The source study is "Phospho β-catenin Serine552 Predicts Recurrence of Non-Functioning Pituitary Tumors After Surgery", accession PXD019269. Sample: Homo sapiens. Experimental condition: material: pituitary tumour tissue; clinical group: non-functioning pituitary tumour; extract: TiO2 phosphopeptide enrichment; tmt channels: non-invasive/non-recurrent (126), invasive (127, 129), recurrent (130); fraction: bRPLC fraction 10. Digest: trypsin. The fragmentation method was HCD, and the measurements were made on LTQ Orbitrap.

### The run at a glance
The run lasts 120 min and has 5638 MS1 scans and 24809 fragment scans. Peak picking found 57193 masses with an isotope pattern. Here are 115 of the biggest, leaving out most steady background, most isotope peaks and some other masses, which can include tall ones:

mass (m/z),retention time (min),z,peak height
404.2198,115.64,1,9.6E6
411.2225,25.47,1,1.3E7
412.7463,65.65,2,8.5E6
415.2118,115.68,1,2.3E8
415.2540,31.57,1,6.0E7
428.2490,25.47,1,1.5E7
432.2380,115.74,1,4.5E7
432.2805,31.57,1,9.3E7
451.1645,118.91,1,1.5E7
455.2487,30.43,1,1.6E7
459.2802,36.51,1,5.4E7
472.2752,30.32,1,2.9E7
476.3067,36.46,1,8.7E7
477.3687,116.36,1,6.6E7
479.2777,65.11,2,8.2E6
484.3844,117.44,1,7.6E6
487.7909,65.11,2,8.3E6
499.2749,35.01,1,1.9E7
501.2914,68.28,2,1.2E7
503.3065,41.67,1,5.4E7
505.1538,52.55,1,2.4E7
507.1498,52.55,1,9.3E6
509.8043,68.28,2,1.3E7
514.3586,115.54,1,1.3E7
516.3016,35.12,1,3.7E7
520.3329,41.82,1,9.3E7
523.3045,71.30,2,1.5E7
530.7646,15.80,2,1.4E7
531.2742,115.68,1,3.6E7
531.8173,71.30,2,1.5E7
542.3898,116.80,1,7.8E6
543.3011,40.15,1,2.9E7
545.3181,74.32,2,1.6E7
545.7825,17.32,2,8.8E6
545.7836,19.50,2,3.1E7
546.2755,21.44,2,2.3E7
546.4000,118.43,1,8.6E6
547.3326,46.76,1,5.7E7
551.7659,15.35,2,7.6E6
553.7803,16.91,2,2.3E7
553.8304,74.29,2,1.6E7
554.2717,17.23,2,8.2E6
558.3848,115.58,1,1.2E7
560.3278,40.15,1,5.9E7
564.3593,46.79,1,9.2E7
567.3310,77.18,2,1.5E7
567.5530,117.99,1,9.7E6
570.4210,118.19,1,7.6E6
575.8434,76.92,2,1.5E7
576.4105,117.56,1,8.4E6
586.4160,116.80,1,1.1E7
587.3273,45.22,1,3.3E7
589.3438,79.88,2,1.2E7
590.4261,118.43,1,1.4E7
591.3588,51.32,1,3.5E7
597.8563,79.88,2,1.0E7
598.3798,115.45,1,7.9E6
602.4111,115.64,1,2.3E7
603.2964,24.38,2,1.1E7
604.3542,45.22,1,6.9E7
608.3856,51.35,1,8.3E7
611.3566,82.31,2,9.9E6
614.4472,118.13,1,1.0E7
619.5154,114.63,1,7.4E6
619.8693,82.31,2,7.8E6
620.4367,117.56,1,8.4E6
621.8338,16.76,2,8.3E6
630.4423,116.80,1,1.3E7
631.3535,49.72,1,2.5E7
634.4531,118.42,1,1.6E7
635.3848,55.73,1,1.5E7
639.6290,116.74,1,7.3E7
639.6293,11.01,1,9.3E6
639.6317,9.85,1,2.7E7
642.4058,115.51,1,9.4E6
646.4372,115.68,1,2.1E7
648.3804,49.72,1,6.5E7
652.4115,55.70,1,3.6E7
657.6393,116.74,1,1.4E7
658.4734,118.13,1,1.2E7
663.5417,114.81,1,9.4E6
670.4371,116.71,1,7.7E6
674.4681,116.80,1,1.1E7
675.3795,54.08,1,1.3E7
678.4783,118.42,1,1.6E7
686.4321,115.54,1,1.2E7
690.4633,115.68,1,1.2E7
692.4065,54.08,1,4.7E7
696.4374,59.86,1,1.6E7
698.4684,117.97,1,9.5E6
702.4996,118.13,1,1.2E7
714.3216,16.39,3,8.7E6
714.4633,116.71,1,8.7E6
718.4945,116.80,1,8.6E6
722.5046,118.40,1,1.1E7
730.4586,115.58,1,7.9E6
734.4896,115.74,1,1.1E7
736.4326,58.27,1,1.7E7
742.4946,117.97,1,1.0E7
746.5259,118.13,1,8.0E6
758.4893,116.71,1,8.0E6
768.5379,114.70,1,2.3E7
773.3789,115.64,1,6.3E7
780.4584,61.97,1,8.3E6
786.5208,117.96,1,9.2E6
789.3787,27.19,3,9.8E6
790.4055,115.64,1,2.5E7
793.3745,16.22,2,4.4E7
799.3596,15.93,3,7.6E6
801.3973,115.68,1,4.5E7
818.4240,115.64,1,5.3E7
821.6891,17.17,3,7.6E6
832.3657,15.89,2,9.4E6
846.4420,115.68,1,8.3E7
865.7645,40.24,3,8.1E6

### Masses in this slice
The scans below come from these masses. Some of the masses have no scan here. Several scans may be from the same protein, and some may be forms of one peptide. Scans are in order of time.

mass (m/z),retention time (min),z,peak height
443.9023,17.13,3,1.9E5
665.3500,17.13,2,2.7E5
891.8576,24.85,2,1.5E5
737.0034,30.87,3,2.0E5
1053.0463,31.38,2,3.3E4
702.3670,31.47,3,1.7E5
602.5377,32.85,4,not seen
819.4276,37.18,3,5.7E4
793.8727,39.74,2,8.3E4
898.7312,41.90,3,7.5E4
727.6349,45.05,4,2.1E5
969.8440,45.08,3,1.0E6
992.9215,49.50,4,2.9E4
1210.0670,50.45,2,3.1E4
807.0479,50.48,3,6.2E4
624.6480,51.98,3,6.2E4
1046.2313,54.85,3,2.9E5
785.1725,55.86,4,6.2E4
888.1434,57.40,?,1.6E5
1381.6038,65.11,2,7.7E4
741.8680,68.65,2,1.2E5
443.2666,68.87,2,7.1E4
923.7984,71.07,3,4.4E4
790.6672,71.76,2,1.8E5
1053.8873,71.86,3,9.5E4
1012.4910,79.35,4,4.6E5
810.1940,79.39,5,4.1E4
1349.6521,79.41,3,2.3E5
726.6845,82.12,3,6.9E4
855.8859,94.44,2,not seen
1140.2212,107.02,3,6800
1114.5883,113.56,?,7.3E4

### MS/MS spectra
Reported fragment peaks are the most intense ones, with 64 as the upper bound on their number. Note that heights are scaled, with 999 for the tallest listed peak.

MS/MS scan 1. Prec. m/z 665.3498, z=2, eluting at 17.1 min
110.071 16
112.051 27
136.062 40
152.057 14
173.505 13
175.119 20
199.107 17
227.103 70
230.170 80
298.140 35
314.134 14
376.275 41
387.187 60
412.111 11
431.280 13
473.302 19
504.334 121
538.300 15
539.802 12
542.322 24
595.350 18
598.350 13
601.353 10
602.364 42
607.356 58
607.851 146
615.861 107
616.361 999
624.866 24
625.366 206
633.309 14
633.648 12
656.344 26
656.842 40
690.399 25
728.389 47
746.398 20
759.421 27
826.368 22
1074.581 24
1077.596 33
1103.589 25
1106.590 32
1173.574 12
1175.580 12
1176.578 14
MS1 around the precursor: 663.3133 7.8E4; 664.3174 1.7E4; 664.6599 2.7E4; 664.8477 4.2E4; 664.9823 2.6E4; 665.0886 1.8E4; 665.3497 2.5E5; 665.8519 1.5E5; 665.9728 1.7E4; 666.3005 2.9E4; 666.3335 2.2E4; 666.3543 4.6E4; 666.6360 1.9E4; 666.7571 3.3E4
Fragment matches:
230.170	whole tag
376.275	y1
473.302	b2
504.334	y3
542.322	b3-H3PO4
601.353	y4-H2O
616.361	p-H3PO4^2
656.344	p-H2O^2
656.842	p-NH3^2
690.399	y5
728.389	b5-H3PO4
759.421	y6-H3PO4
826.368	b5
Proposed sequence: (tmt)-SRS(ph)ADGAK(tmt), highly likely
Protein: Optineurin (OPTN, Q96CV9)

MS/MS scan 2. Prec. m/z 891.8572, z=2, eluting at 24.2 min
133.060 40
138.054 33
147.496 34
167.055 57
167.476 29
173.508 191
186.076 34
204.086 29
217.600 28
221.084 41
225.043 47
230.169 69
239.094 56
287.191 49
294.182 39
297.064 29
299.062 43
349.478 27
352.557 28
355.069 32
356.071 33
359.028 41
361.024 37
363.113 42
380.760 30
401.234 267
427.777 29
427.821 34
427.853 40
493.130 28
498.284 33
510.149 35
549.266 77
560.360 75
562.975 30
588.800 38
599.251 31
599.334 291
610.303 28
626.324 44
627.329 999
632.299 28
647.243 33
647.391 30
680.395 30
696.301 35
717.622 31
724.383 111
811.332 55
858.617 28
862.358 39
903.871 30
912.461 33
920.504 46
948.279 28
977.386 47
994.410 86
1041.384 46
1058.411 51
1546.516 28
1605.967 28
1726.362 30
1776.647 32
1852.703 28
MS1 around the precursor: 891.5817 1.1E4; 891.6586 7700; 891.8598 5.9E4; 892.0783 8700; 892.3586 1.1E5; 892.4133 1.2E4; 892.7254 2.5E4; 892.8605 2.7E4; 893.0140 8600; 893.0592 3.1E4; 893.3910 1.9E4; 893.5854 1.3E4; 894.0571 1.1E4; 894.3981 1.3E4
Fragment matches:
133.060	y1
230.169	whole tag
287.191	b1
294.182	int PPV
363.113	y3
401.234	b2
498.284	b3
510.149	y4
599.334	a4
610.303	b4-NH3
627.329	b4
647.243	int PPVS(ph)GE
724.383	b5
920.504	b7
1058.411	y10-H3PO4
Proposed sequence: (tmt)-GNPEPPVS(ph)GEM(ox)DDN, almost certain
Protein: Fibrillin-1 (FBN1, P35555)

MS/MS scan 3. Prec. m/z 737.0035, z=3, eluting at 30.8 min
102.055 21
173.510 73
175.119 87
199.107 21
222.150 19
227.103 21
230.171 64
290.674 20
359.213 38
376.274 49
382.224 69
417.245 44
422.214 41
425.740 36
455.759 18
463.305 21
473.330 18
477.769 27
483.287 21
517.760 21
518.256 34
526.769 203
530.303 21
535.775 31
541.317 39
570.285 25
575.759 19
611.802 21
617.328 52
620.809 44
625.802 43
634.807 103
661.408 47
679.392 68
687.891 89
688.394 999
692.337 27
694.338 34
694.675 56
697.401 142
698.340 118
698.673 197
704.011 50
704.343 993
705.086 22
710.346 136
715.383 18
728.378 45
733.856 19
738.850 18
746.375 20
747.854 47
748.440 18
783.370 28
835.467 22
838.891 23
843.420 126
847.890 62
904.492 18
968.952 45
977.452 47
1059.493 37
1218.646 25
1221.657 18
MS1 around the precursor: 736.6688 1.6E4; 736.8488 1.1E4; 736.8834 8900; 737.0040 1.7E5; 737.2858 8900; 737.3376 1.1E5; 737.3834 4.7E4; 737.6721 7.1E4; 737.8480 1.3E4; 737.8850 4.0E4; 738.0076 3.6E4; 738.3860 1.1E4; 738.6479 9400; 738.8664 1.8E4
Fragment matches:
102.055	E immonium
175.119	y1
199.107	int EP-CO
222.150	b2^2
227.103	int EP
230.171	whole tag
290.674	b4-NH3^2
382.224	b6-H3PO4^2
417.245	y3
422.214	y7^2
425.740	b7-H3PO4^2
483.287	b3-NH3
526.769	b9-H3PO4^2
570.285	b10-H3PO4^2
575.759	b9^2
617.328	y5
634.807	b11-H3PO4^2
704.343	p-H3PO4^3
746.375	y6
747.854	b13-H3PO4^2
783.370	b14-H3PO4^2
843.420	y7
847.890	b15-H3PO4^2
968.952	b17-H3PO4^2
1059.493	y9
Proposed sequence: (tmt)-GRGPPS(ph)SSDSEPEAELER, highly likely; else (tmt)-GRGPPSS(ph)SDSEPEAELER, less likely
Same sequence; the site is what is uncertain.
Protein: Hepatoma-derived growth factor-related protein 2 (HDGFL2, Q7Z4V5)

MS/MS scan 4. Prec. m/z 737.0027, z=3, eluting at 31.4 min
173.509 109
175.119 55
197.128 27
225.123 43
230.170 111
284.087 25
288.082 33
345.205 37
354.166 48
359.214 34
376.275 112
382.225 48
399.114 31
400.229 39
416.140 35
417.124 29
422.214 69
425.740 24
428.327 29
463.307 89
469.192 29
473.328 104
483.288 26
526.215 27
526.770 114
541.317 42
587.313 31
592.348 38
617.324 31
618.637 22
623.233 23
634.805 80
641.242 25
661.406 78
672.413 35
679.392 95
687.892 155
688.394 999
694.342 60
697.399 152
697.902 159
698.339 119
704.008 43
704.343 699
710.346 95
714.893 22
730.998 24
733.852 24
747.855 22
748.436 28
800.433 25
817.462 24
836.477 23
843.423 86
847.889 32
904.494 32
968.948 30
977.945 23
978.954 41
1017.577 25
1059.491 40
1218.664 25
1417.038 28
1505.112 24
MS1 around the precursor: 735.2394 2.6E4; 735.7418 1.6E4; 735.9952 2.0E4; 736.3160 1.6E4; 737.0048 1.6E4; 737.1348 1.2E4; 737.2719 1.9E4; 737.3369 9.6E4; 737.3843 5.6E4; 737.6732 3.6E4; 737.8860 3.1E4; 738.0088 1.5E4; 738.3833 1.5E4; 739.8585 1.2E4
The same precursor as scan 3. Shared peaks include that scan's y1, y5, y7, y7^2 and y9.
Fragment matches:
175.119	y1
230.170	whole tag
382.225	b6-H3PO4^2
422.214	y7^2
425.740	b7-H3PO4^2
483.288	b3-NH3
526.770	b9-H3PO4^2
617.324	y5
634.805	b11-H3PO4^2
704.343	p-H3PO4^3
730.998	p-H2O^3
747.855	b13-H3PO4^2
843.423	y7
847.889	b15-H3PO4^2
968.948	b17-H3PO4^2
1059.491	y9
Proposed sequence: (tmt)-GRGPPS(ph)SSDSEPEAELER, more likely than not; else (tmt)-GRGPPSS(ph)SDSEPEAELER, less likely
Same sequence; the site is what is uncertain.
Protein: Hepatoma-derived growth factor-related protein 2 (HDGFL2, Q7Z4V5)

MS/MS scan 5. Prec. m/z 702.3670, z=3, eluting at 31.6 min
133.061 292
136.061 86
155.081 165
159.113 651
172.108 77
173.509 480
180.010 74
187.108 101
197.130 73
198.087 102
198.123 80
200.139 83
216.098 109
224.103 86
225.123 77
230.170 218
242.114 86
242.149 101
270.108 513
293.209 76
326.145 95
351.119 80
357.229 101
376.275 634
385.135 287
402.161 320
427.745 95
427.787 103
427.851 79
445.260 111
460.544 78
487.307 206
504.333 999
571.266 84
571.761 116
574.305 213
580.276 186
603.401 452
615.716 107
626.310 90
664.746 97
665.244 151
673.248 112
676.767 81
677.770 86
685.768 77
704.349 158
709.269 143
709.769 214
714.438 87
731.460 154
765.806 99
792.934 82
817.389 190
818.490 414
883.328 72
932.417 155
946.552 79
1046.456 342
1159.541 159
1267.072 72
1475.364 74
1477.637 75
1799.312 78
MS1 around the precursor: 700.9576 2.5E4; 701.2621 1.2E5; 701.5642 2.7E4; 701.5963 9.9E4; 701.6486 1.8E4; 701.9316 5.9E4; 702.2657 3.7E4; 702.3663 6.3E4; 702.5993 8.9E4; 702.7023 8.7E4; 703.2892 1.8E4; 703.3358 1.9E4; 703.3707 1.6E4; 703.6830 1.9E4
Fragment matches:
230.170	whole tag
376.275	y1
445.260	b2
487.307	y2-NH3
504.333	y2
574.305	b3
603.401	y3
714.438	y4-NH3
731.460	y4
817.389	b5
818.490	y5
932.417	b6
946.552	y6
1046.456	b7
1159.541	b8
Proposed sequence: (tmt)-QSEENN(deam)NLQSQVQK(tmt), highly likely
Protein: Isoform 2 of Retrotransposon-derived protein PEG10 (PEG10, Q86TG7-2) (or a close relative)

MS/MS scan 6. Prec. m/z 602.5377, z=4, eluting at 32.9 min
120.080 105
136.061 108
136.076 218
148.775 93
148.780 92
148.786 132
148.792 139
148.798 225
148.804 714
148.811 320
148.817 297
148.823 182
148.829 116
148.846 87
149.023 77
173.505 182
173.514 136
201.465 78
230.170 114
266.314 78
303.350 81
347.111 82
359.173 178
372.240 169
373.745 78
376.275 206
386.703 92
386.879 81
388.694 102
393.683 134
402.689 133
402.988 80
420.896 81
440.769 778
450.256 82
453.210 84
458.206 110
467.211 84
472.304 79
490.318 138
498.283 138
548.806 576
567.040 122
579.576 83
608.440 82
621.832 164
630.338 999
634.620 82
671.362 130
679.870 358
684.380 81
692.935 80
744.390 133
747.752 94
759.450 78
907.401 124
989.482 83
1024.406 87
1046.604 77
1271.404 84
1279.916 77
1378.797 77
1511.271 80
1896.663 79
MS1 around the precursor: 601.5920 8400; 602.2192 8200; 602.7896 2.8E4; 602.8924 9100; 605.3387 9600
Fragment matches:
136.076	Y immonium
230.170	whole tag
372.240	y5^2
376.275	y1
440.769	y6^2
450.256	b2
498.283	y7^2
548.806	y8^2
621.832	y9-NH3^2
630.338	y9^2
671.362	y10-NH3^2
679.870	y10^2
744.390	y11^2
Proposed sequence: (tmt)-GYTS(ph)DSEVYTDHGRPGK(tmt), about even; else (tmt)-GYTSDS(ph)EVYTDHGRPGK(tmt), less likely; else (tmt)-GYT(ph)SDSEVYTDHGRPGK(tmt), less likely; else (tmt)-GY(ph)TSDSEVYTDHGRPGK(tmt), less likely
Same sequence; the site is what is uncertain.
Protein: Golgi-specific brefeldin A-resistance guanine nucleotide exchange factor 1 (GBF1, Q92538)

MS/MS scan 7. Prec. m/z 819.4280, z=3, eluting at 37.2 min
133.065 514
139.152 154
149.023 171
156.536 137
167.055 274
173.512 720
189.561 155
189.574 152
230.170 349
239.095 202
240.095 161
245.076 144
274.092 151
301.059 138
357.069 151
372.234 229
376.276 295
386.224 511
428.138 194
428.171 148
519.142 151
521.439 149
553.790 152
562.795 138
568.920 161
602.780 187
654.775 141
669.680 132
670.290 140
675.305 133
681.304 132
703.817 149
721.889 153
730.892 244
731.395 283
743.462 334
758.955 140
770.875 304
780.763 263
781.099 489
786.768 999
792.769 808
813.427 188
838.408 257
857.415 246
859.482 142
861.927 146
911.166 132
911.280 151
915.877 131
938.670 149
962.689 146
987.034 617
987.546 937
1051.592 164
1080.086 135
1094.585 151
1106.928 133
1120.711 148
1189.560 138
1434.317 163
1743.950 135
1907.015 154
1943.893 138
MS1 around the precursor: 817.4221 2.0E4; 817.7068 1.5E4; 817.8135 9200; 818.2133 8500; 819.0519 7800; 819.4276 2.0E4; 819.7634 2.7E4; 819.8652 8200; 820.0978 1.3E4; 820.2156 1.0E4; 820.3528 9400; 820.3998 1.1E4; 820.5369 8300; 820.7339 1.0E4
Fragment matches:
230.170	whole tag
372.234	y5^2
376.276	y1
386.224	b2-H3PO4
553.790	b9-H3PO4^2
602.780	b9^2
743.462	y5
786.768	p-H3PO4^3
813.427	p-H2O^3
857.415	b14^2
859.482	y14^2
987.034	y17^2
Proposed sequence: (tmt)-SS(ph)PSARPPDVPGQQPQAAK(tmt), more likely than not; else (tmt)-S(ph)SPSARPPDVPGQQPQAAK(tmt), less likely
Same sequence; the site is what is uncertain.
Protein: E3 ubiquitin-protein ligase ZFP91 (ZFP91, Q96JP5)

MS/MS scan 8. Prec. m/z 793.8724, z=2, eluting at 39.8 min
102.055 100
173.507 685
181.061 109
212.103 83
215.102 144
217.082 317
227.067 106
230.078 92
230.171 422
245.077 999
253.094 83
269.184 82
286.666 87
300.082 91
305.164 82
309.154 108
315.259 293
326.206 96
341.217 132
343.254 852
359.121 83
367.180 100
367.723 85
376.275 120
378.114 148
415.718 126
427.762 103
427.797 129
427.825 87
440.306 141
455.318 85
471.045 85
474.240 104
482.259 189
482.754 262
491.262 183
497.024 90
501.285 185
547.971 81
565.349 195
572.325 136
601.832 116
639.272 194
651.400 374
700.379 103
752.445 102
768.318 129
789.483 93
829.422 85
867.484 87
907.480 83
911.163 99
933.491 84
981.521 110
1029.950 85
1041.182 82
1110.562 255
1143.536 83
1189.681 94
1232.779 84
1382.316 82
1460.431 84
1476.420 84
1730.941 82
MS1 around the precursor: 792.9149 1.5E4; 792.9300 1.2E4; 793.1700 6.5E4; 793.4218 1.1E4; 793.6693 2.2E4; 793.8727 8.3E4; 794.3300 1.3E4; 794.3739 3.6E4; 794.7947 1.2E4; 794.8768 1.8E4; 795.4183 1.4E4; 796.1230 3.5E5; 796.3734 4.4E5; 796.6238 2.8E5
Fragment matches:
102.055	E immonium
230.171	whole tag
245.077	y2-H2O
309.154	int PPN
315.259	a1
343.254	b1
359.121	int NDE
378.114	y3
440.306	b2
639.272	int PPNTND
651.400	b4
752.445	b5
981.521	b7
1110.562	b8
Proposed sequence: (tmt)-LPPNTNDEVDED, almost certain
Protein: Splicing factor 3B subunit 3 (SF3B3, Q15393)

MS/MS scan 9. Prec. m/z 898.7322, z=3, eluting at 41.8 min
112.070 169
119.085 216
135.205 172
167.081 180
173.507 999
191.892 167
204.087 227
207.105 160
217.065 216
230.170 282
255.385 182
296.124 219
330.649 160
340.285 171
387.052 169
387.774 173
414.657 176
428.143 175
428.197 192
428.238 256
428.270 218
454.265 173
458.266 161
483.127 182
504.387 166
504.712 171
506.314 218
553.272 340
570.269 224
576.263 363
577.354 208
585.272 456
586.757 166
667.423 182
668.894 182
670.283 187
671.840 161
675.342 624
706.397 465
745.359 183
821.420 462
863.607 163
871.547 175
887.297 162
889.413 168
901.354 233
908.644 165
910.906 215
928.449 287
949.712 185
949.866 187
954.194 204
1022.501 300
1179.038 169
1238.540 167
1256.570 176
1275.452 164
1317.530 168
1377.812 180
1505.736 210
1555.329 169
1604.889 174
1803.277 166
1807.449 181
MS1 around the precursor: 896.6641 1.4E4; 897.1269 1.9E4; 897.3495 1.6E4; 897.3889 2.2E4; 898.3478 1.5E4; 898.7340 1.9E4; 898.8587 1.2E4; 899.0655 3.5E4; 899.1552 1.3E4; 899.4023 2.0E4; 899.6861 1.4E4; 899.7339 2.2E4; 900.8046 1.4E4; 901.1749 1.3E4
Fragment matches:
230.170	whole tag
504.712	y9-H2O^2
506.314	b2
577.354	b3
670.283	y12^2
675.342	y6
706.397	b4
821.420	b5
928.449	y9-H3PO4
1022.501	b7
1238.540	b9-H2O
1256.570	b9
Proposed sequence: (tmt)-YLAEDSNM(ox)SVPSEPSS(ph)PQSSTR, more likely than not; else (tmt)-YLAEDSNM(ox)SVPSEPS(ph)SPQSSTR, less likely
Same sequence; the site is what is uncertain.
Protein: Serine/threonine-protein kinase PRP4 homolog (PRP4K, Q13523)

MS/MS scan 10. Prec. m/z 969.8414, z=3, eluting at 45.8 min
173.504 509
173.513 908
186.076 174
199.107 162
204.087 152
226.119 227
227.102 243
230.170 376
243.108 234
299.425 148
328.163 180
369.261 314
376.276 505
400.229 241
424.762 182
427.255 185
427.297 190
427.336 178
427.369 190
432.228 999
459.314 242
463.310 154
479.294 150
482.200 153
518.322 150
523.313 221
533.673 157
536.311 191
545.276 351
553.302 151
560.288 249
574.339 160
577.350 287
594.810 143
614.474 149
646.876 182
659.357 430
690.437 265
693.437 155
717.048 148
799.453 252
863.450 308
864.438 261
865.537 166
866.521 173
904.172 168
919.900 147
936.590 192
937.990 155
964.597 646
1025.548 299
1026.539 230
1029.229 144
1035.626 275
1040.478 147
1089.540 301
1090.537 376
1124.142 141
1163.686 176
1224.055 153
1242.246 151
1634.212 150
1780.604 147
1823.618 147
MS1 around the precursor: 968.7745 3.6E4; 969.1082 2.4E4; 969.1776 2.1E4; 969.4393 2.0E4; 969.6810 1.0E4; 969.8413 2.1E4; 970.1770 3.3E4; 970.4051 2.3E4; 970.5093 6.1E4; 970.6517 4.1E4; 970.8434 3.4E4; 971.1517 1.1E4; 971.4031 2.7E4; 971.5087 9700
Fragment matches:
230.170	whole tag
328.163	int AQQ
369.261	b3
376.276	y1
400.229	y5-CH4SO^2
432.228	y5^2
459.314	y2-CH4SO
518.322	b10^2
523.313	y2
545.276	y7^2
574.339	y3-CH4SO
577.350	b5-NH3
594.810	y8^2
693.437	b6
799.453	y5-CH4SO
863.450	y5
865.537	b8
964.597	b9
1025.548	y7-CH4SO
1035.626	b10
1089.540	y7
1090.537	y7 13C
1163.686	b11
Proposed sequence: VLRPQVTAVAQQNQGEVPEPQDM(ox)K(tmt), highly likely
Protein: Cytoplasmic dynein 1 heavy chain 1 (DYNC1H1, Q14204)

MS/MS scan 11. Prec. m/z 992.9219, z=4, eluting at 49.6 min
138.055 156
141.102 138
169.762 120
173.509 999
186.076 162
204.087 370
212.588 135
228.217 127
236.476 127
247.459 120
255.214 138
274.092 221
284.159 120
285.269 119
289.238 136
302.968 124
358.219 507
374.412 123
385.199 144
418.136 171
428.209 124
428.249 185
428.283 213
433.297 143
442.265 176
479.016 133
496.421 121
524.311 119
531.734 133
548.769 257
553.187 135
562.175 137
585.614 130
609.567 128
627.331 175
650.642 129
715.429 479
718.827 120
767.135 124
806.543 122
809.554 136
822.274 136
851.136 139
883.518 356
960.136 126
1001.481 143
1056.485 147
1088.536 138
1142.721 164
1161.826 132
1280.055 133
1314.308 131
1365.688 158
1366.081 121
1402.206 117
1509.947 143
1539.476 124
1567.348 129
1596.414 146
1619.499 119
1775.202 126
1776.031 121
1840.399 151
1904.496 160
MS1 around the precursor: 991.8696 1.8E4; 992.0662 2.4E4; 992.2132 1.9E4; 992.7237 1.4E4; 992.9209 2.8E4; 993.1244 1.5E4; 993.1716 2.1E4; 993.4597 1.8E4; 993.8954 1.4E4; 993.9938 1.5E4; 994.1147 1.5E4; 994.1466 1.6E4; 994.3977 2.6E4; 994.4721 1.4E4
Fragment matches:
358.219	y6^2
433.297	y2
442.265	y8^2
715.429	y6
883.518	y8
Proposed sequence: (tmt)-EAELES(ph)PEVM(ox)PEEEDEDDEDGGEEAPAPGGAGK(tmt), about even
Protein: SURP and G-patch domain-containing protein 2 (SUGP2, Q8IX01), if the peptide is right

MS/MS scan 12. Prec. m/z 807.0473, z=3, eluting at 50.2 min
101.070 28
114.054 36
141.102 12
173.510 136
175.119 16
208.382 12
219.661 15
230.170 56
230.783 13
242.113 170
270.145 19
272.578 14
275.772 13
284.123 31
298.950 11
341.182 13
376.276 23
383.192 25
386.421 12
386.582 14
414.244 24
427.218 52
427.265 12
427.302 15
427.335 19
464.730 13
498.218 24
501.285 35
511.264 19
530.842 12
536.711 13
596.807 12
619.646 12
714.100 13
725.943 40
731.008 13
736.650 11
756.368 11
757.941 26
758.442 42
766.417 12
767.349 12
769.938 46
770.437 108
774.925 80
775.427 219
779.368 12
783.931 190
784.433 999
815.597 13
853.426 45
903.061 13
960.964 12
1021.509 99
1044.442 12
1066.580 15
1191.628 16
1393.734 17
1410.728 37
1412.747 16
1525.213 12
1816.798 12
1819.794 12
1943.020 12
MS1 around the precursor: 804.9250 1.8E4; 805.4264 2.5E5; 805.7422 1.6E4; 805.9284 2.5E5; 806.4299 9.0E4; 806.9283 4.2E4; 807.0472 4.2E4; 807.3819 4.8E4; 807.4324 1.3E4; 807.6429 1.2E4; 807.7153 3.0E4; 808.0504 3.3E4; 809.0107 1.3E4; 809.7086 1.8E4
Fragment matches:
101.070	Q immonium
114.054	b1
175.119	y1
242.113	b2
341.182	b3
414.244	y4
427.218	y8^2
511.264	y10^2
756.368	y7
853.426	y8
1021.509	y10
1191.628	y12
Proposed sequence: (ac)-AQVPGEVDNM(ox)EGLPAPNNNPAAR, highly likely
Protein: Spectrin beta chain, non-erythrocytic 4 (SPTBN4, Q9H254)

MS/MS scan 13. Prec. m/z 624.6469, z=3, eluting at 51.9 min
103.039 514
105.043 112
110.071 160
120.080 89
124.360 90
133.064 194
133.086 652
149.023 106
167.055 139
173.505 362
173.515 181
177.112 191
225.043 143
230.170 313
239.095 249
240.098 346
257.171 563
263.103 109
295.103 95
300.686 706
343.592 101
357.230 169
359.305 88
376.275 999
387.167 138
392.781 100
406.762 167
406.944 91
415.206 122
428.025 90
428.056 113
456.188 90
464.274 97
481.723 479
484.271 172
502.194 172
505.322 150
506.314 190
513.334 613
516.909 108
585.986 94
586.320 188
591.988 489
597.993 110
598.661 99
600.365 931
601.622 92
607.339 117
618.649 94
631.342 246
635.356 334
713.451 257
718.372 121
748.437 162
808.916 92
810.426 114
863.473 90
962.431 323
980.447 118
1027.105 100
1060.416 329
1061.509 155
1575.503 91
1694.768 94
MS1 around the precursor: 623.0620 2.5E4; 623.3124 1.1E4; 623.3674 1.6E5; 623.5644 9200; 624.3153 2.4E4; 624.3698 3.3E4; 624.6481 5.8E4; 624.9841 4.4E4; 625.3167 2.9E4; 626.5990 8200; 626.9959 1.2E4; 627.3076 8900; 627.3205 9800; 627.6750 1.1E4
Fragment matches:
110.071	H immonium
120.080	F immonium
230.170	whole tag
257.171	y2^2
300.686	y3^2
357.230	y4^2
376.275	y1
406.762	y5^2
464.274	y6^2
484.271	b3-H3PO4
513.334	y2
591.988	p-H3PO4^3
600.365	y3
618.649	p-H2O^3
631.342	b4-H3PO4
713.451	y4
718.372	b5-H3PO4
962.431	b7-H3PO4
1060.416	b7
1061.509	b8-H3PO4
Proposed sequence: (tmt)-QGS(ph)FSEDVISHK(tmt), highly likely; else (tmt)-QGSFS(ph)EDVISHK(tmt), less likely
Same sequence; the site is what is uncertain.
Protein: Microtubule-actin cross-linking factor 1, isoforms 1/2/3/4/5 (MACF1, Q9UPN3)

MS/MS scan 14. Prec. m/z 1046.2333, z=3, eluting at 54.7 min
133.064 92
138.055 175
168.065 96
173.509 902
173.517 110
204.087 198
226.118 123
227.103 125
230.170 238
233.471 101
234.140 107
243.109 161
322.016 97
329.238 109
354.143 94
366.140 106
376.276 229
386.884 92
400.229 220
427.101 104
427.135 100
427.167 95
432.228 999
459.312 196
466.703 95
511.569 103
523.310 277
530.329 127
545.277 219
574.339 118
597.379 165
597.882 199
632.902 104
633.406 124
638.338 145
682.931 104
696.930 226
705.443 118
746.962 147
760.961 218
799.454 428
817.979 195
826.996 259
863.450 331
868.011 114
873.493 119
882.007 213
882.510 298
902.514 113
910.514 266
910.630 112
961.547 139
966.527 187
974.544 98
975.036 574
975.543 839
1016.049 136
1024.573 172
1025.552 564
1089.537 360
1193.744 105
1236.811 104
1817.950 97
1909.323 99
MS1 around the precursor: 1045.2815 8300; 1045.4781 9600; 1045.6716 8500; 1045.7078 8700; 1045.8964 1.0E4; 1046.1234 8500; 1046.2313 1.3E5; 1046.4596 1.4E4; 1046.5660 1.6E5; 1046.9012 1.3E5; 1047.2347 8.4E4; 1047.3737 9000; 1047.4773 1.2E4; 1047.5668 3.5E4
Against scan 10, the neutral mass is about 229.18 Da heavier. The peaks in common include that scan's y1, y2, y5, y5^2, y7 and y7^2. Moved by the same mass, divided by the ion's charge: that scan's b10^2 to 632.902.
Fragment matches:
226.118	int PQ
227.103	int PE
230.170	whole tag
243.109	int QN
329.238	b1
376.276	y1
400.229	y5-CH4SO^2
432.228	y5^2
459.312	y2-CH4SO
523.310	y2
545.277	y7^2
574.339	y3-CH4SO
597.379	b9^2
597.882	b9^2 13C
632.902	b10^2
633.406	b10^2 13C
638.338	y3
696.930	b11^2
760.961	b12^2
799.454	y5-CH4SO
817.979	b13^2
863.450	y5
873.493	b14-NH3^2
882.007	b14^2
882.510	b14^2 13C
910.514	b15^2
966.527	b16-NH3^2
975.036	b16^2
975.543	b16^2 13C
1016.049	b17-NH3^2
1024.573	b17^2
1089.537	y7
1193.744	b9
Proposed sequence: (tmt)-VLRPQVTAVAQQNQGEVPEPQDM(ox)K(tmt), almost certain
Protein: Cytoplasmic dynein 1 heavy chain 1 (DYNC1H1, Q14204)

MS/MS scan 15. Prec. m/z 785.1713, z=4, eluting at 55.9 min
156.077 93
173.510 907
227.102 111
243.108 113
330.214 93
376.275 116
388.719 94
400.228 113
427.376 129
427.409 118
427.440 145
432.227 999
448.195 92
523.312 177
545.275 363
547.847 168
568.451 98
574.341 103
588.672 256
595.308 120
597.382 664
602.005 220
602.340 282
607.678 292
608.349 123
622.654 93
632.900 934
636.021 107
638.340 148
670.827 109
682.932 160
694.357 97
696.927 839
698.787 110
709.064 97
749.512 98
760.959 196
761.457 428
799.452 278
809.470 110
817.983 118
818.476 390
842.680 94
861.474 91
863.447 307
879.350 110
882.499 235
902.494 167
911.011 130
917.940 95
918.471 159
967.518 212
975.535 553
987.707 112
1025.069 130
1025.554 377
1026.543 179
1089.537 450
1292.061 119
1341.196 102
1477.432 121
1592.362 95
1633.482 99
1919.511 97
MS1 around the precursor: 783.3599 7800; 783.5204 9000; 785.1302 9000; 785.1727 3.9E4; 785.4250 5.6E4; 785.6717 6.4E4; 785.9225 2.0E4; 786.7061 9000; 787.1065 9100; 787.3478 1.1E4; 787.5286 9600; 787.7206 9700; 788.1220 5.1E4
Compared with scan 14, the neutral mass is about 0.98 Da heavier. The peaks in common include scan 14's b12^2, y1, y2, y3, y5, y5^2, y7 and y7^2. Shifted by that mass, divided by the ion's charge: that scan's b13^2 to 818.476, b14^2 to 882.499, b15^2 to 911.011, b16^2 to 975.535, b17^2 to 1025.069.
Fragment matches:
227.102	int PE
376.275	y1
400.228	y5-CH4SO^2
432.227	y5^2
523.312	y2
545.275	y7^2
547.847	b8^2
574.341	y3-CH4SO
597.382	b9^2
632.900	b10^2
638.340	y3
696.927	b11^2
760.959	b12^2
799.452	y5-CH4SO
809.470	b13-H2O^2
818.476	b13^2
863.447	y5
882.499	b14^2
902.494	b15-NH3^2
911.011	b15^2
975.535	b16^2
1025.069	b17^2
1089.537	y7
Proposed sequence: (tmt)-VLRPQVTAVAQQN(deam)QGEVPEPQDM(ox)K(tmt), more likely than not; else (tmt)-VLRPQVTAVAQQNQ(deam)GEVPEPQDM(ox)K(tmt), less likely; else (tmt)-VLRPQVTAVAQQ(deam)NQGEVPEPQDM(ox)K(tmt), less likely
Same sequence; the site is what is uncertain.
Protein: Cytoplasmic dynein 1 heavy chain 1 (DYNC1H1, Q14204)

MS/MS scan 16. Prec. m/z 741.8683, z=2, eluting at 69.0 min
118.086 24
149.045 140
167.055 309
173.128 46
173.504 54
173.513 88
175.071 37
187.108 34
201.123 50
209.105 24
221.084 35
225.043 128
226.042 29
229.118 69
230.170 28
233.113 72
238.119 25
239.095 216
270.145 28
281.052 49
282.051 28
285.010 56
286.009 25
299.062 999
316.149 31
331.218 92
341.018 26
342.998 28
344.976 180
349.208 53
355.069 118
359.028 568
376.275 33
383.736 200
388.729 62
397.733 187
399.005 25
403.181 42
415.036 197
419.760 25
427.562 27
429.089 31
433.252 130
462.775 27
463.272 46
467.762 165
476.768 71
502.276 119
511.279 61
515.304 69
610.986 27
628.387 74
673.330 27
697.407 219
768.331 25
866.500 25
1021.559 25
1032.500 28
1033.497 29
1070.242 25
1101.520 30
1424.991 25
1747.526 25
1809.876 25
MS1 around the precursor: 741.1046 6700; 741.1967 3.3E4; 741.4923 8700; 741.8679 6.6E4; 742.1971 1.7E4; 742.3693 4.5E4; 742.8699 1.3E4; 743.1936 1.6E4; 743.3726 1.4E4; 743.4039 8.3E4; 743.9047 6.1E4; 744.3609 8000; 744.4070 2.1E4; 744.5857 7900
Fragment matches:
118.086	y1
230.170	whole tag
233.113	y2
331.218	b1
515.304	b3
628.387	b4
697.407	b5-H3PO4
1032.500	b8-H2O
1033.497	b8-H2O 13C
Proposed sequence: (tmt)-TPSLS(ph)PASSLDV, highly likely
Protein: Echinoderm microtubule-associated protein-like 3 (EML3, Q32P44)

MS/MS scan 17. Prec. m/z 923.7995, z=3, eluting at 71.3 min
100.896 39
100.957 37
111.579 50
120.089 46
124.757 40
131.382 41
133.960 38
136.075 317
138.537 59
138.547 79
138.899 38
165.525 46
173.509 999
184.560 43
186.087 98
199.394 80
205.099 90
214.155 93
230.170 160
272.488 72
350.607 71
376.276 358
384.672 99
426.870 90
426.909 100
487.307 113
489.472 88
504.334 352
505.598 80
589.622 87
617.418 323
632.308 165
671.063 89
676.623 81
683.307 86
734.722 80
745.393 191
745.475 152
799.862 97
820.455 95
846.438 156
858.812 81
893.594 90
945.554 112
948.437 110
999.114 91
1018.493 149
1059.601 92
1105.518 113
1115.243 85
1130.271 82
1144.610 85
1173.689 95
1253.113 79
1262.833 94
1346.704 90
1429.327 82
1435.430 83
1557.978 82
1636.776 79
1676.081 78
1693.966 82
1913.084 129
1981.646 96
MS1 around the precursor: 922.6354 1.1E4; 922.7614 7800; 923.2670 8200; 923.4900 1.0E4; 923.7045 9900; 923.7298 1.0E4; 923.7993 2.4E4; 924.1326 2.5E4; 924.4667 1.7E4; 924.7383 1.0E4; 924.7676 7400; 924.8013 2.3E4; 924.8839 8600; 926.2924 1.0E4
Fragment matches:
136.075	Y immonium
230.170	whole tag
376.276	y1
487.307	y2-NH3
504.334	y2
617.418	y3
632.308	b4
745.393	b5
745.475	y4
846.438	b6
945.554	y6
1018.493	b8
1059.601	y7
1105.518	b9
Proposed sequence: (tmt)-SAEDLTDGSYDDVLNAEQLQK(tmt), almost certain
Protein: Isoform 2 of Armadillo repeat-containing protein 10 (ARMC10, Q8N2F6-2) (or a close relative)

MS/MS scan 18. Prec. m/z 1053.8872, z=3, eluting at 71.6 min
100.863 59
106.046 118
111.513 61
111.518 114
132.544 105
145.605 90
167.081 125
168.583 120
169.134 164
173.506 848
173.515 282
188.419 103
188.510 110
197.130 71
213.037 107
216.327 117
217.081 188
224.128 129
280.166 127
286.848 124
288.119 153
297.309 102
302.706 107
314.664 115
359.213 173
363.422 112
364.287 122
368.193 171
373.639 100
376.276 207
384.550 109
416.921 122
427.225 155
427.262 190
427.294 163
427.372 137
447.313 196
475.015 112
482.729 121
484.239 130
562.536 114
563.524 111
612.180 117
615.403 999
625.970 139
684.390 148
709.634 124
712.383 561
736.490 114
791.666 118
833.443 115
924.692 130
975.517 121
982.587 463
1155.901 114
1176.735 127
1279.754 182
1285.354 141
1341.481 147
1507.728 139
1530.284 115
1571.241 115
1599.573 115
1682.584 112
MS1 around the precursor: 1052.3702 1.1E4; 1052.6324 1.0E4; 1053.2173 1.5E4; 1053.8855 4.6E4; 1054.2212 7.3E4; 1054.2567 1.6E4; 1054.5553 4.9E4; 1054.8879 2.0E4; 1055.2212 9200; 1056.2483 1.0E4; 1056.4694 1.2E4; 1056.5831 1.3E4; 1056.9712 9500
Fragment matches:
288.119	int SEA
359.213	b1
368.193	int PAAQ
376.276	y1
447.313	y2
484.239	int PVSEA
615.403	y4
684.390	a4
712.383	b4
975.517	b7-H3PO4
982.587	y8
1279.754	y11
Proposed sequence: (tmt)-EPQQPPS(ph)PGGLPVSEAPSLPAAQPAAK(tmt), highly likely
Protein: Formin-2 (FMN2, Q9NZ56)

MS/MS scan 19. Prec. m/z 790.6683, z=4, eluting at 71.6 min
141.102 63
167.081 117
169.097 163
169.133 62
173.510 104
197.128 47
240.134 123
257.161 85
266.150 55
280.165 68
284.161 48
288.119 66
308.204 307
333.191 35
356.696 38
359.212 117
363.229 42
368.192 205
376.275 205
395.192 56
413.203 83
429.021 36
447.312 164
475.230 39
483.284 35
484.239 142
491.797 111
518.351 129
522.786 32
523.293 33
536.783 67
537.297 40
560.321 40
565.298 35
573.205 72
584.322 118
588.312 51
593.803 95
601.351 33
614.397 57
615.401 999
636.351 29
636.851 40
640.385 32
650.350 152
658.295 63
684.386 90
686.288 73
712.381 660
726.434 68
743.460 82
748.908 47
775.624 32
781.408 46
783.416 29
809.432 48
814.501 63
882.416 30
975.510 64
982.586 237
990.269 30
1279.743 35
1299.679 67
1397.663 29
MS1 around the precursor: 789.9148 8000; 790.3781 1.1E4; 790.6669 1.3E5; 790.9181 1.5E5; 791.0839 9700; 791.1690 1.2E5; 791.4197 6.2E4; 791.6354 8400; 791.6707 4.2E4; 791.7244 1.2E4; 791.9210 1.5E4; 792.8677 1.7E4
The same neutral mass as scan 18, at another charge and at about the same time. Recurring here: scan 18's b1, b4, y1, y2, y4, y8 and y11.
Fragment matches:
141.102	int AP-CO
169.097	int AP
169.133	int PV-CO
197.128	int PV
240.134	int PAA
266.150	int PVS-H2O
284.161	int PVS
288.119	int SEA
308.204	y4^2
359.212	b1
368.192	int PAAQ
376.275	y1
413.203	int PVSE
447.312	y2
483.284	y8-NH3^2
484.239	int PVSEA
491.797	y8^2
518.351	y3
573.205	int PPS(ph)PGG
584.322	b3
615.401	y4
640.385	y11^2
684.386	a4
712.381	b4
726.434	y5-NH3
743.460	y5
809.432	b5
814.501	y6
975.510	b7-H3PO4
982.586	y8
1279.743	y11
1299.679	b11-H3PO4
1397.663	b11
Proposed sequence: (tmt)-EPQQPPS(ph)PGGLPVSEAPSLPAAQPAAK(tmt), almost certain
Protein: Formin-2 (FMN2, Q9NZ56)

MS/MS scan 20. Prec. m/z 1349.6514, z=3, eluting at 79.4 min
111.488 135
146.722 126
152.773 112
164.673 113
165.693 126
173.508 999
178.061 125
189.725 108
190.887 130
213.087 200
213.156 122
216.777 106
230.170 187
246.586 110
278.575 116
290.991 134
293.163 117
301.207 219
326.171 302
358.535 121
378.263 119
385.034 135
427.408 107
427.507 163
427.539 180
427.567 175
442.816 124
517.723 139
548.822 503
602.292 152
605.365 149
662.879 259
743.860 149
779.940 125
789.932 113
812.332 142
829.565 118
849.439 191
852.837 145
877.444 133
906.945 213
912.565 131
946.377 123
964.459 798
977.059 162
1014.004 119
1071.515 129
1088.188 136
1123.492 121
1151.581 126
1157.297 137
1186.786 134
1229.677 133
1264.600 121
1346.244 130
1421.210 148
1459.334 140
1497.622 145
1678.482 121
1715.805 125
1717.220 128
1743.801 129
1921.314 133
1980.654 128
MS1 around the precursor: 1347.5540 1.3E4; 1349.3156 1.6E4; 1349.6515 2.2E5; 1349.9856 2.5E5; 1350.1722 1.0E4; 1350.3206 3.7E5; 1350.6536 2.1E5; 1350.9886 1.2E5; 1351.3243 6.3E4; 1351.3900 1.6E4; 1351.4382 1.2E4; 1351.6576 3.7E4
Fragment matches:
230.170	whole tag
301.207	b1
326.171	int PDL
378.263	b3^2
548.822	b6^2
605.365	b7^2
662.879	b8^2
849.439	b11^2
906.945	b12^2
964.459	b13^2
1014.004	b14^2
1421.210	b21^2
Proposed sequence: (tmt)-APK(tmt)PEDIDEEDDDVPDLVENFDEASK(tmt)NEAN, highly likely
Protein: Transcription factor BTF3 homolog 4 (BTF3L4, Q96K17)

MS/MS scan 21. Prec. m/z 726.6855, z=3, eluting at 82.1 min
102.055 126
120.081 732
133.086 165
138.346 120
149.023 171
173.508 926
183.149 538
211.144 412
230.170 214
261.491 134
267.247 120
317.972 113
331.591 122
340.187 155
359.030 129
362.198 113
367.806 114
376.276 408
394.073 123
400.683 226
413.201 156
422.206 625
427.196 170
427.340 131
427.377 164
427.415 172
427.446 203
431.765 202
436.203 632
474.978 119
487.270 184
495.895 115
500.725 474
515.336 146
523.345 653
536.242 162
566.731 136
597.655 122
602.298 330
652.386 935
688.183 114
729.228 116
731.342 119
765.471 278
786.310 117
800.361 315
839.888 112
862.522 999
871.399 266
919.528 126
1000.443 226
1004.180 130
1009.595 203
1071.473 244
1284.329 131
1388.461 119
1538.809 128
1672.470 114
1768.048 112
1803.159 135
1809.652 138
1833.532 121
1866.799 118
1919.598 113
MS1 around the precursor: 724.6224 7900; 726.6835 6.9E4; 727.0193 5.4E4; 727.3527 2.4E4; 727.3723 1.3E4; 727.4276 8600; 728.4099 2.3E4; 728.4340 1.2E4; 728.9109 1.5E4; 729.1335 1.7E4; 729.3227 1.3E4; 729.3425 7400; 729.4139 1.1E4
Fragment matches:
102.055	E immonium
120.081	F immonium
230.170	whole tag
340.187	int PLE
376.276	y1
431.765	y5^2
487.270	b3
523.345	y2
602.298	b4
652.386	y3
731.342	b5
765.471	y4
800.361	b6-H3PO4
862.522	y5
871.399	b7-H3PO4
1000.443	b8-H3PO4
1009.595	y6
1071.473	b9-H3PO4
Proposed sequence: (tmt)-GAEDES(ph)AEAFPLEFK(tmt), almost certain
Protein: Pro-opiomelanocortin (POMC, P01189)

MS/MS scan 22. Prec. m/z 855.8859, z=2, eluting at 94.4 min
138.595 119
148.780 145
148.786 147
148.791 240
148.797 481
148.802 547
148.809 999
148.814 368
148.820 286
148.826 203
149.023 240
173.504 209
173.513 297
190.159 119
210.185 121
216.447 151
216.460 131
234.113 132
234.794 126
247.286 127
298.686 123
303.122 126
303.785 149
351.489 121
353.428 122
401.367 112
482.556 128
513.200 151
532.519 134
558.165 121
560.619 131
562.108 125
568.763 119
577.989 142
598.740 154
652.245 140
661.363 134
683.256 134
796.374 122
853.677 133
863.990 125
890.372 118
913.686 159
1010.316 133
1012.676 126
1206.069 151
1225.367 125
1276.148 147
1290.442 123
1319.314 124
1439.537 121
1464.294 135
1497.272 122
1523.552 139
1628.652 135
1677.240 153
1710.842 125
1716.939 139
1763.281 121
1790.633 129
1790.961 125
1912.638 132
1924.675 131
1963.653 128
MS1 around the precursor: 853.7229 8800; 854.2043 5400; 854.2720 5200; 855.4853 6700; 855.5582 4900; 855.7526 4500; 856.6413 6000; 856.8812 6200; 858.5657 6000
Fragment matches: no ion series assigned
Proposed sequence: no confident match

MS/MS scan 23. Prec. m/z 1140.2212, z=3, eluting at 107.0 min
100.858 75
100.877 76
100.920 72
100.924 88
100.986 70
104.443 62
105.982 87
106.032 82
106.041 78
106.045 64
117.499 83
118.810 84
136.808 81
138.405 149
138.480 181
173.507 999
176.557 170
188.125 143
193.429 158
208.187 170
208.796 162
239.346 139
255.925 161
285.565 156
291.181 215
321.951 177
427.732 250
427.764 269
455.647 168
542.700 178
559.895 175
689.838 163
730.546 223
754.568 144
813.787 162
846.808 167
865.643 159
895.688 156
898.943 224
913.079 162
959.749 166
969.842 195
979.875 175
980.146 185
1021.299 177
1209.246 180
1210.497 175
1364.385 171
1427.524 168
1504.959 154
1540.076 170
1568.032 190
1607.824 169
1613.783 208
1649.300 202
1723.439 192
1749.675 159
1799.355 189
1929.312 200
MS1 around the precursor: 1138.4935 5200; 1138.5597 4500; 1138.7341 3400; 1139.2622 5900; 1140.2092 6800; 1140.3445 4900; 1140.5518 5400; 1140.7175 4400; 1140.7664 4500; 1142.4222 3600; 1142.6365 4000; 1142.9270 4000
Fragment matches: no ion series assigned
Proposed sequence: unidentified

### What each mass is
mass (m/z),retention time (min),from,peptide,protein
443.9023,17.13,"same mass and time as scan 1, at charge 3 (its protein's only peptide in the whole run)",(tmt)-SRS(ph)ADGAK(tmt),OPTN (rests on one peptide)
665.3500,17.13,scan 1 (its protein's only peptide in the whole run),(tmt)-SRS(ph)ADGAK(tmt),OPTN (rests on one peptide)
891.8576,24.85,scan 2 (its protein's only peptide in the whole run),(tmt)-GNPEPPVS(ph)GEM(ox)DDN,FBN1 (rests on one peptide)
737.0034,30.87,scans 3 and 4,(tmt)-GRGPPS(ph)SSDSEPEAELER (site uncertain),HDGFL2
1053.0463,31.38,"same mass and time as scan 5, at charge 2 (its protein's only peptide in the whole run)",(tmt)-QSEENN(deam)NLQSQVQK(tmt),PEG10 (or a close relative) (rests on one peptide)
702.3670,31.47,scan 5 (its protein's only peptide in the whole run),(tmt)-QSEENN(deam)NLQSQVQK(tmt),PEG10 (or a close relative) (rests on one peptide)
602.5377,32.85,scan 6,(tmt)-GYTS(ph)DSEVYTDHGRPGK(tmt) (site uncertain),GBF1
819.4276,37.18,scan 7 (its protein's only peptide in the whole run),(tmt)-SS(ph)PSARPPDVPGQQPQAAK(tmt) (site uncertain),ZFP91 (rests on one peptide)
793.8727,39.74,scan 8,(tmt)-LPPNTNDEVDED,SF3B3
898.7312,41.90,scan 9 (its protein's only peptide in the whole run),(tmt)-YLAEDSNM(ox)SVPSEPSS(ph)PQSSTR (site uncertain),PRP4K (rests on one peptide)
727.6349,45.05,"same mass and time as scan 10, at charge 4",VLRPQVTAVAQQNQGEVPEPQDM(ox)K(tmt),DYNC1H1
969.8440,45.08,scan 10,VLRPQVTAVAQQNQGEVPEPQDM(ox)K(tmt),DYNC1H1
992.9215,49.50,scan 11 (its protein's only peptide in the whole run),(tmt)-EAELES(ph)PEVM(ox)PEEEDEDDEDGGEEAPAPGGAGK(tmt) (uncertain),"SUGP2, if the peptide is right (rests on one peptide)"
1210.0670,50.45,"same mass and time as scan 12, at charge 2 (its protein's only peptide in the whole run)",(ac)-AQVPGEVDNM(ox)EGLPAPNNNPAAR,SPTBN4 (rests on one peptide)
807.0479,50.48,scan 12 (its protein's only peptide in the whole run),(ac)-AQVPGEVDNM(ox)EGLPAPNNNPAAR,SPTBN4 (rests on one peptide)
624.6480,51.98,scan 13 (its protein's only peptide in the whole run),(tmt)-QGS(ph)FSEDVISHK(tmt) (site uncertain),MACF1 (rests on one peptide)
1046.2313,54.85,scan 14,(tmt)-VLRPQVTAVAQQNQGEVPEPQDM(ox)K(tmt),DYNC1H1
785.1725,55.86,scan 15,(tmt)-VLRPQVTAVAQQN(deam)QGEVPEPQDM(ox)K(tmt) (site uncertain),DYNC1H1
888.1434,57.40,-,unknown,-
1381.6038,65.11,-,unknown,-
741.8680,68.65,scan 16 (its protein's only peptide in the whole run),(tmt)-TPSLS(ph)PASSLDV,EML3 (rests on one peptide)
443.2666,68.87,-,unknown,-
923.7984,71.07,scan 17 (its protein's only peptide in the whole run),(tmt)-SAEDLTDGSYDDVLNAEQLQK(tmt),ARMC10 (or a close relative) (rests on one peptide)
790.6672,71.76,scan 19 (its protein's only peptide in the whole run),(tmt)-EPQQPPS(ph)PGGLPVSEAPSLPAAQPAAK(tmt),FMN2 (rests on one peptide)
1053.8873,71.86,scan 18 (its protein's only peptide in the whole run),(tmt)-EPQQPPS(ph)PGGLPVSEAPSLPAAQPAAK(tmt),FMN2 (rests on one peptide)
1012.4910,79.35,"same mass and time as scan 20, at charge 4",(tmt)-APK(tmt)PEDIDEEDDDVPDLVENFDEASK(tmt)NEAN,BTF3L4
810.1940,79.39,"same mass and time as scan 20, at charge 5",(tmt)-APK(tmt)PEDIDEEDDDVPDLVENFDEASK(tmt)NEAN,BTF3L4
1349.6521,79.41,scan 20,(tmt)-APK(tmt)PEDIDEEDDDVPDLVENFDEASK(tmt)NEAN,BTF3L4
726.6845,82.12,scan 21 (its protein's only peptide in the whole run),(tmt)-GAEDES(ph)AEAFPLEFK(tmt),POMC (rests on one peptide)
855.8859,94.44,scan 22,unknown,-
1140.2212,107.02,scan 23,unknown,-
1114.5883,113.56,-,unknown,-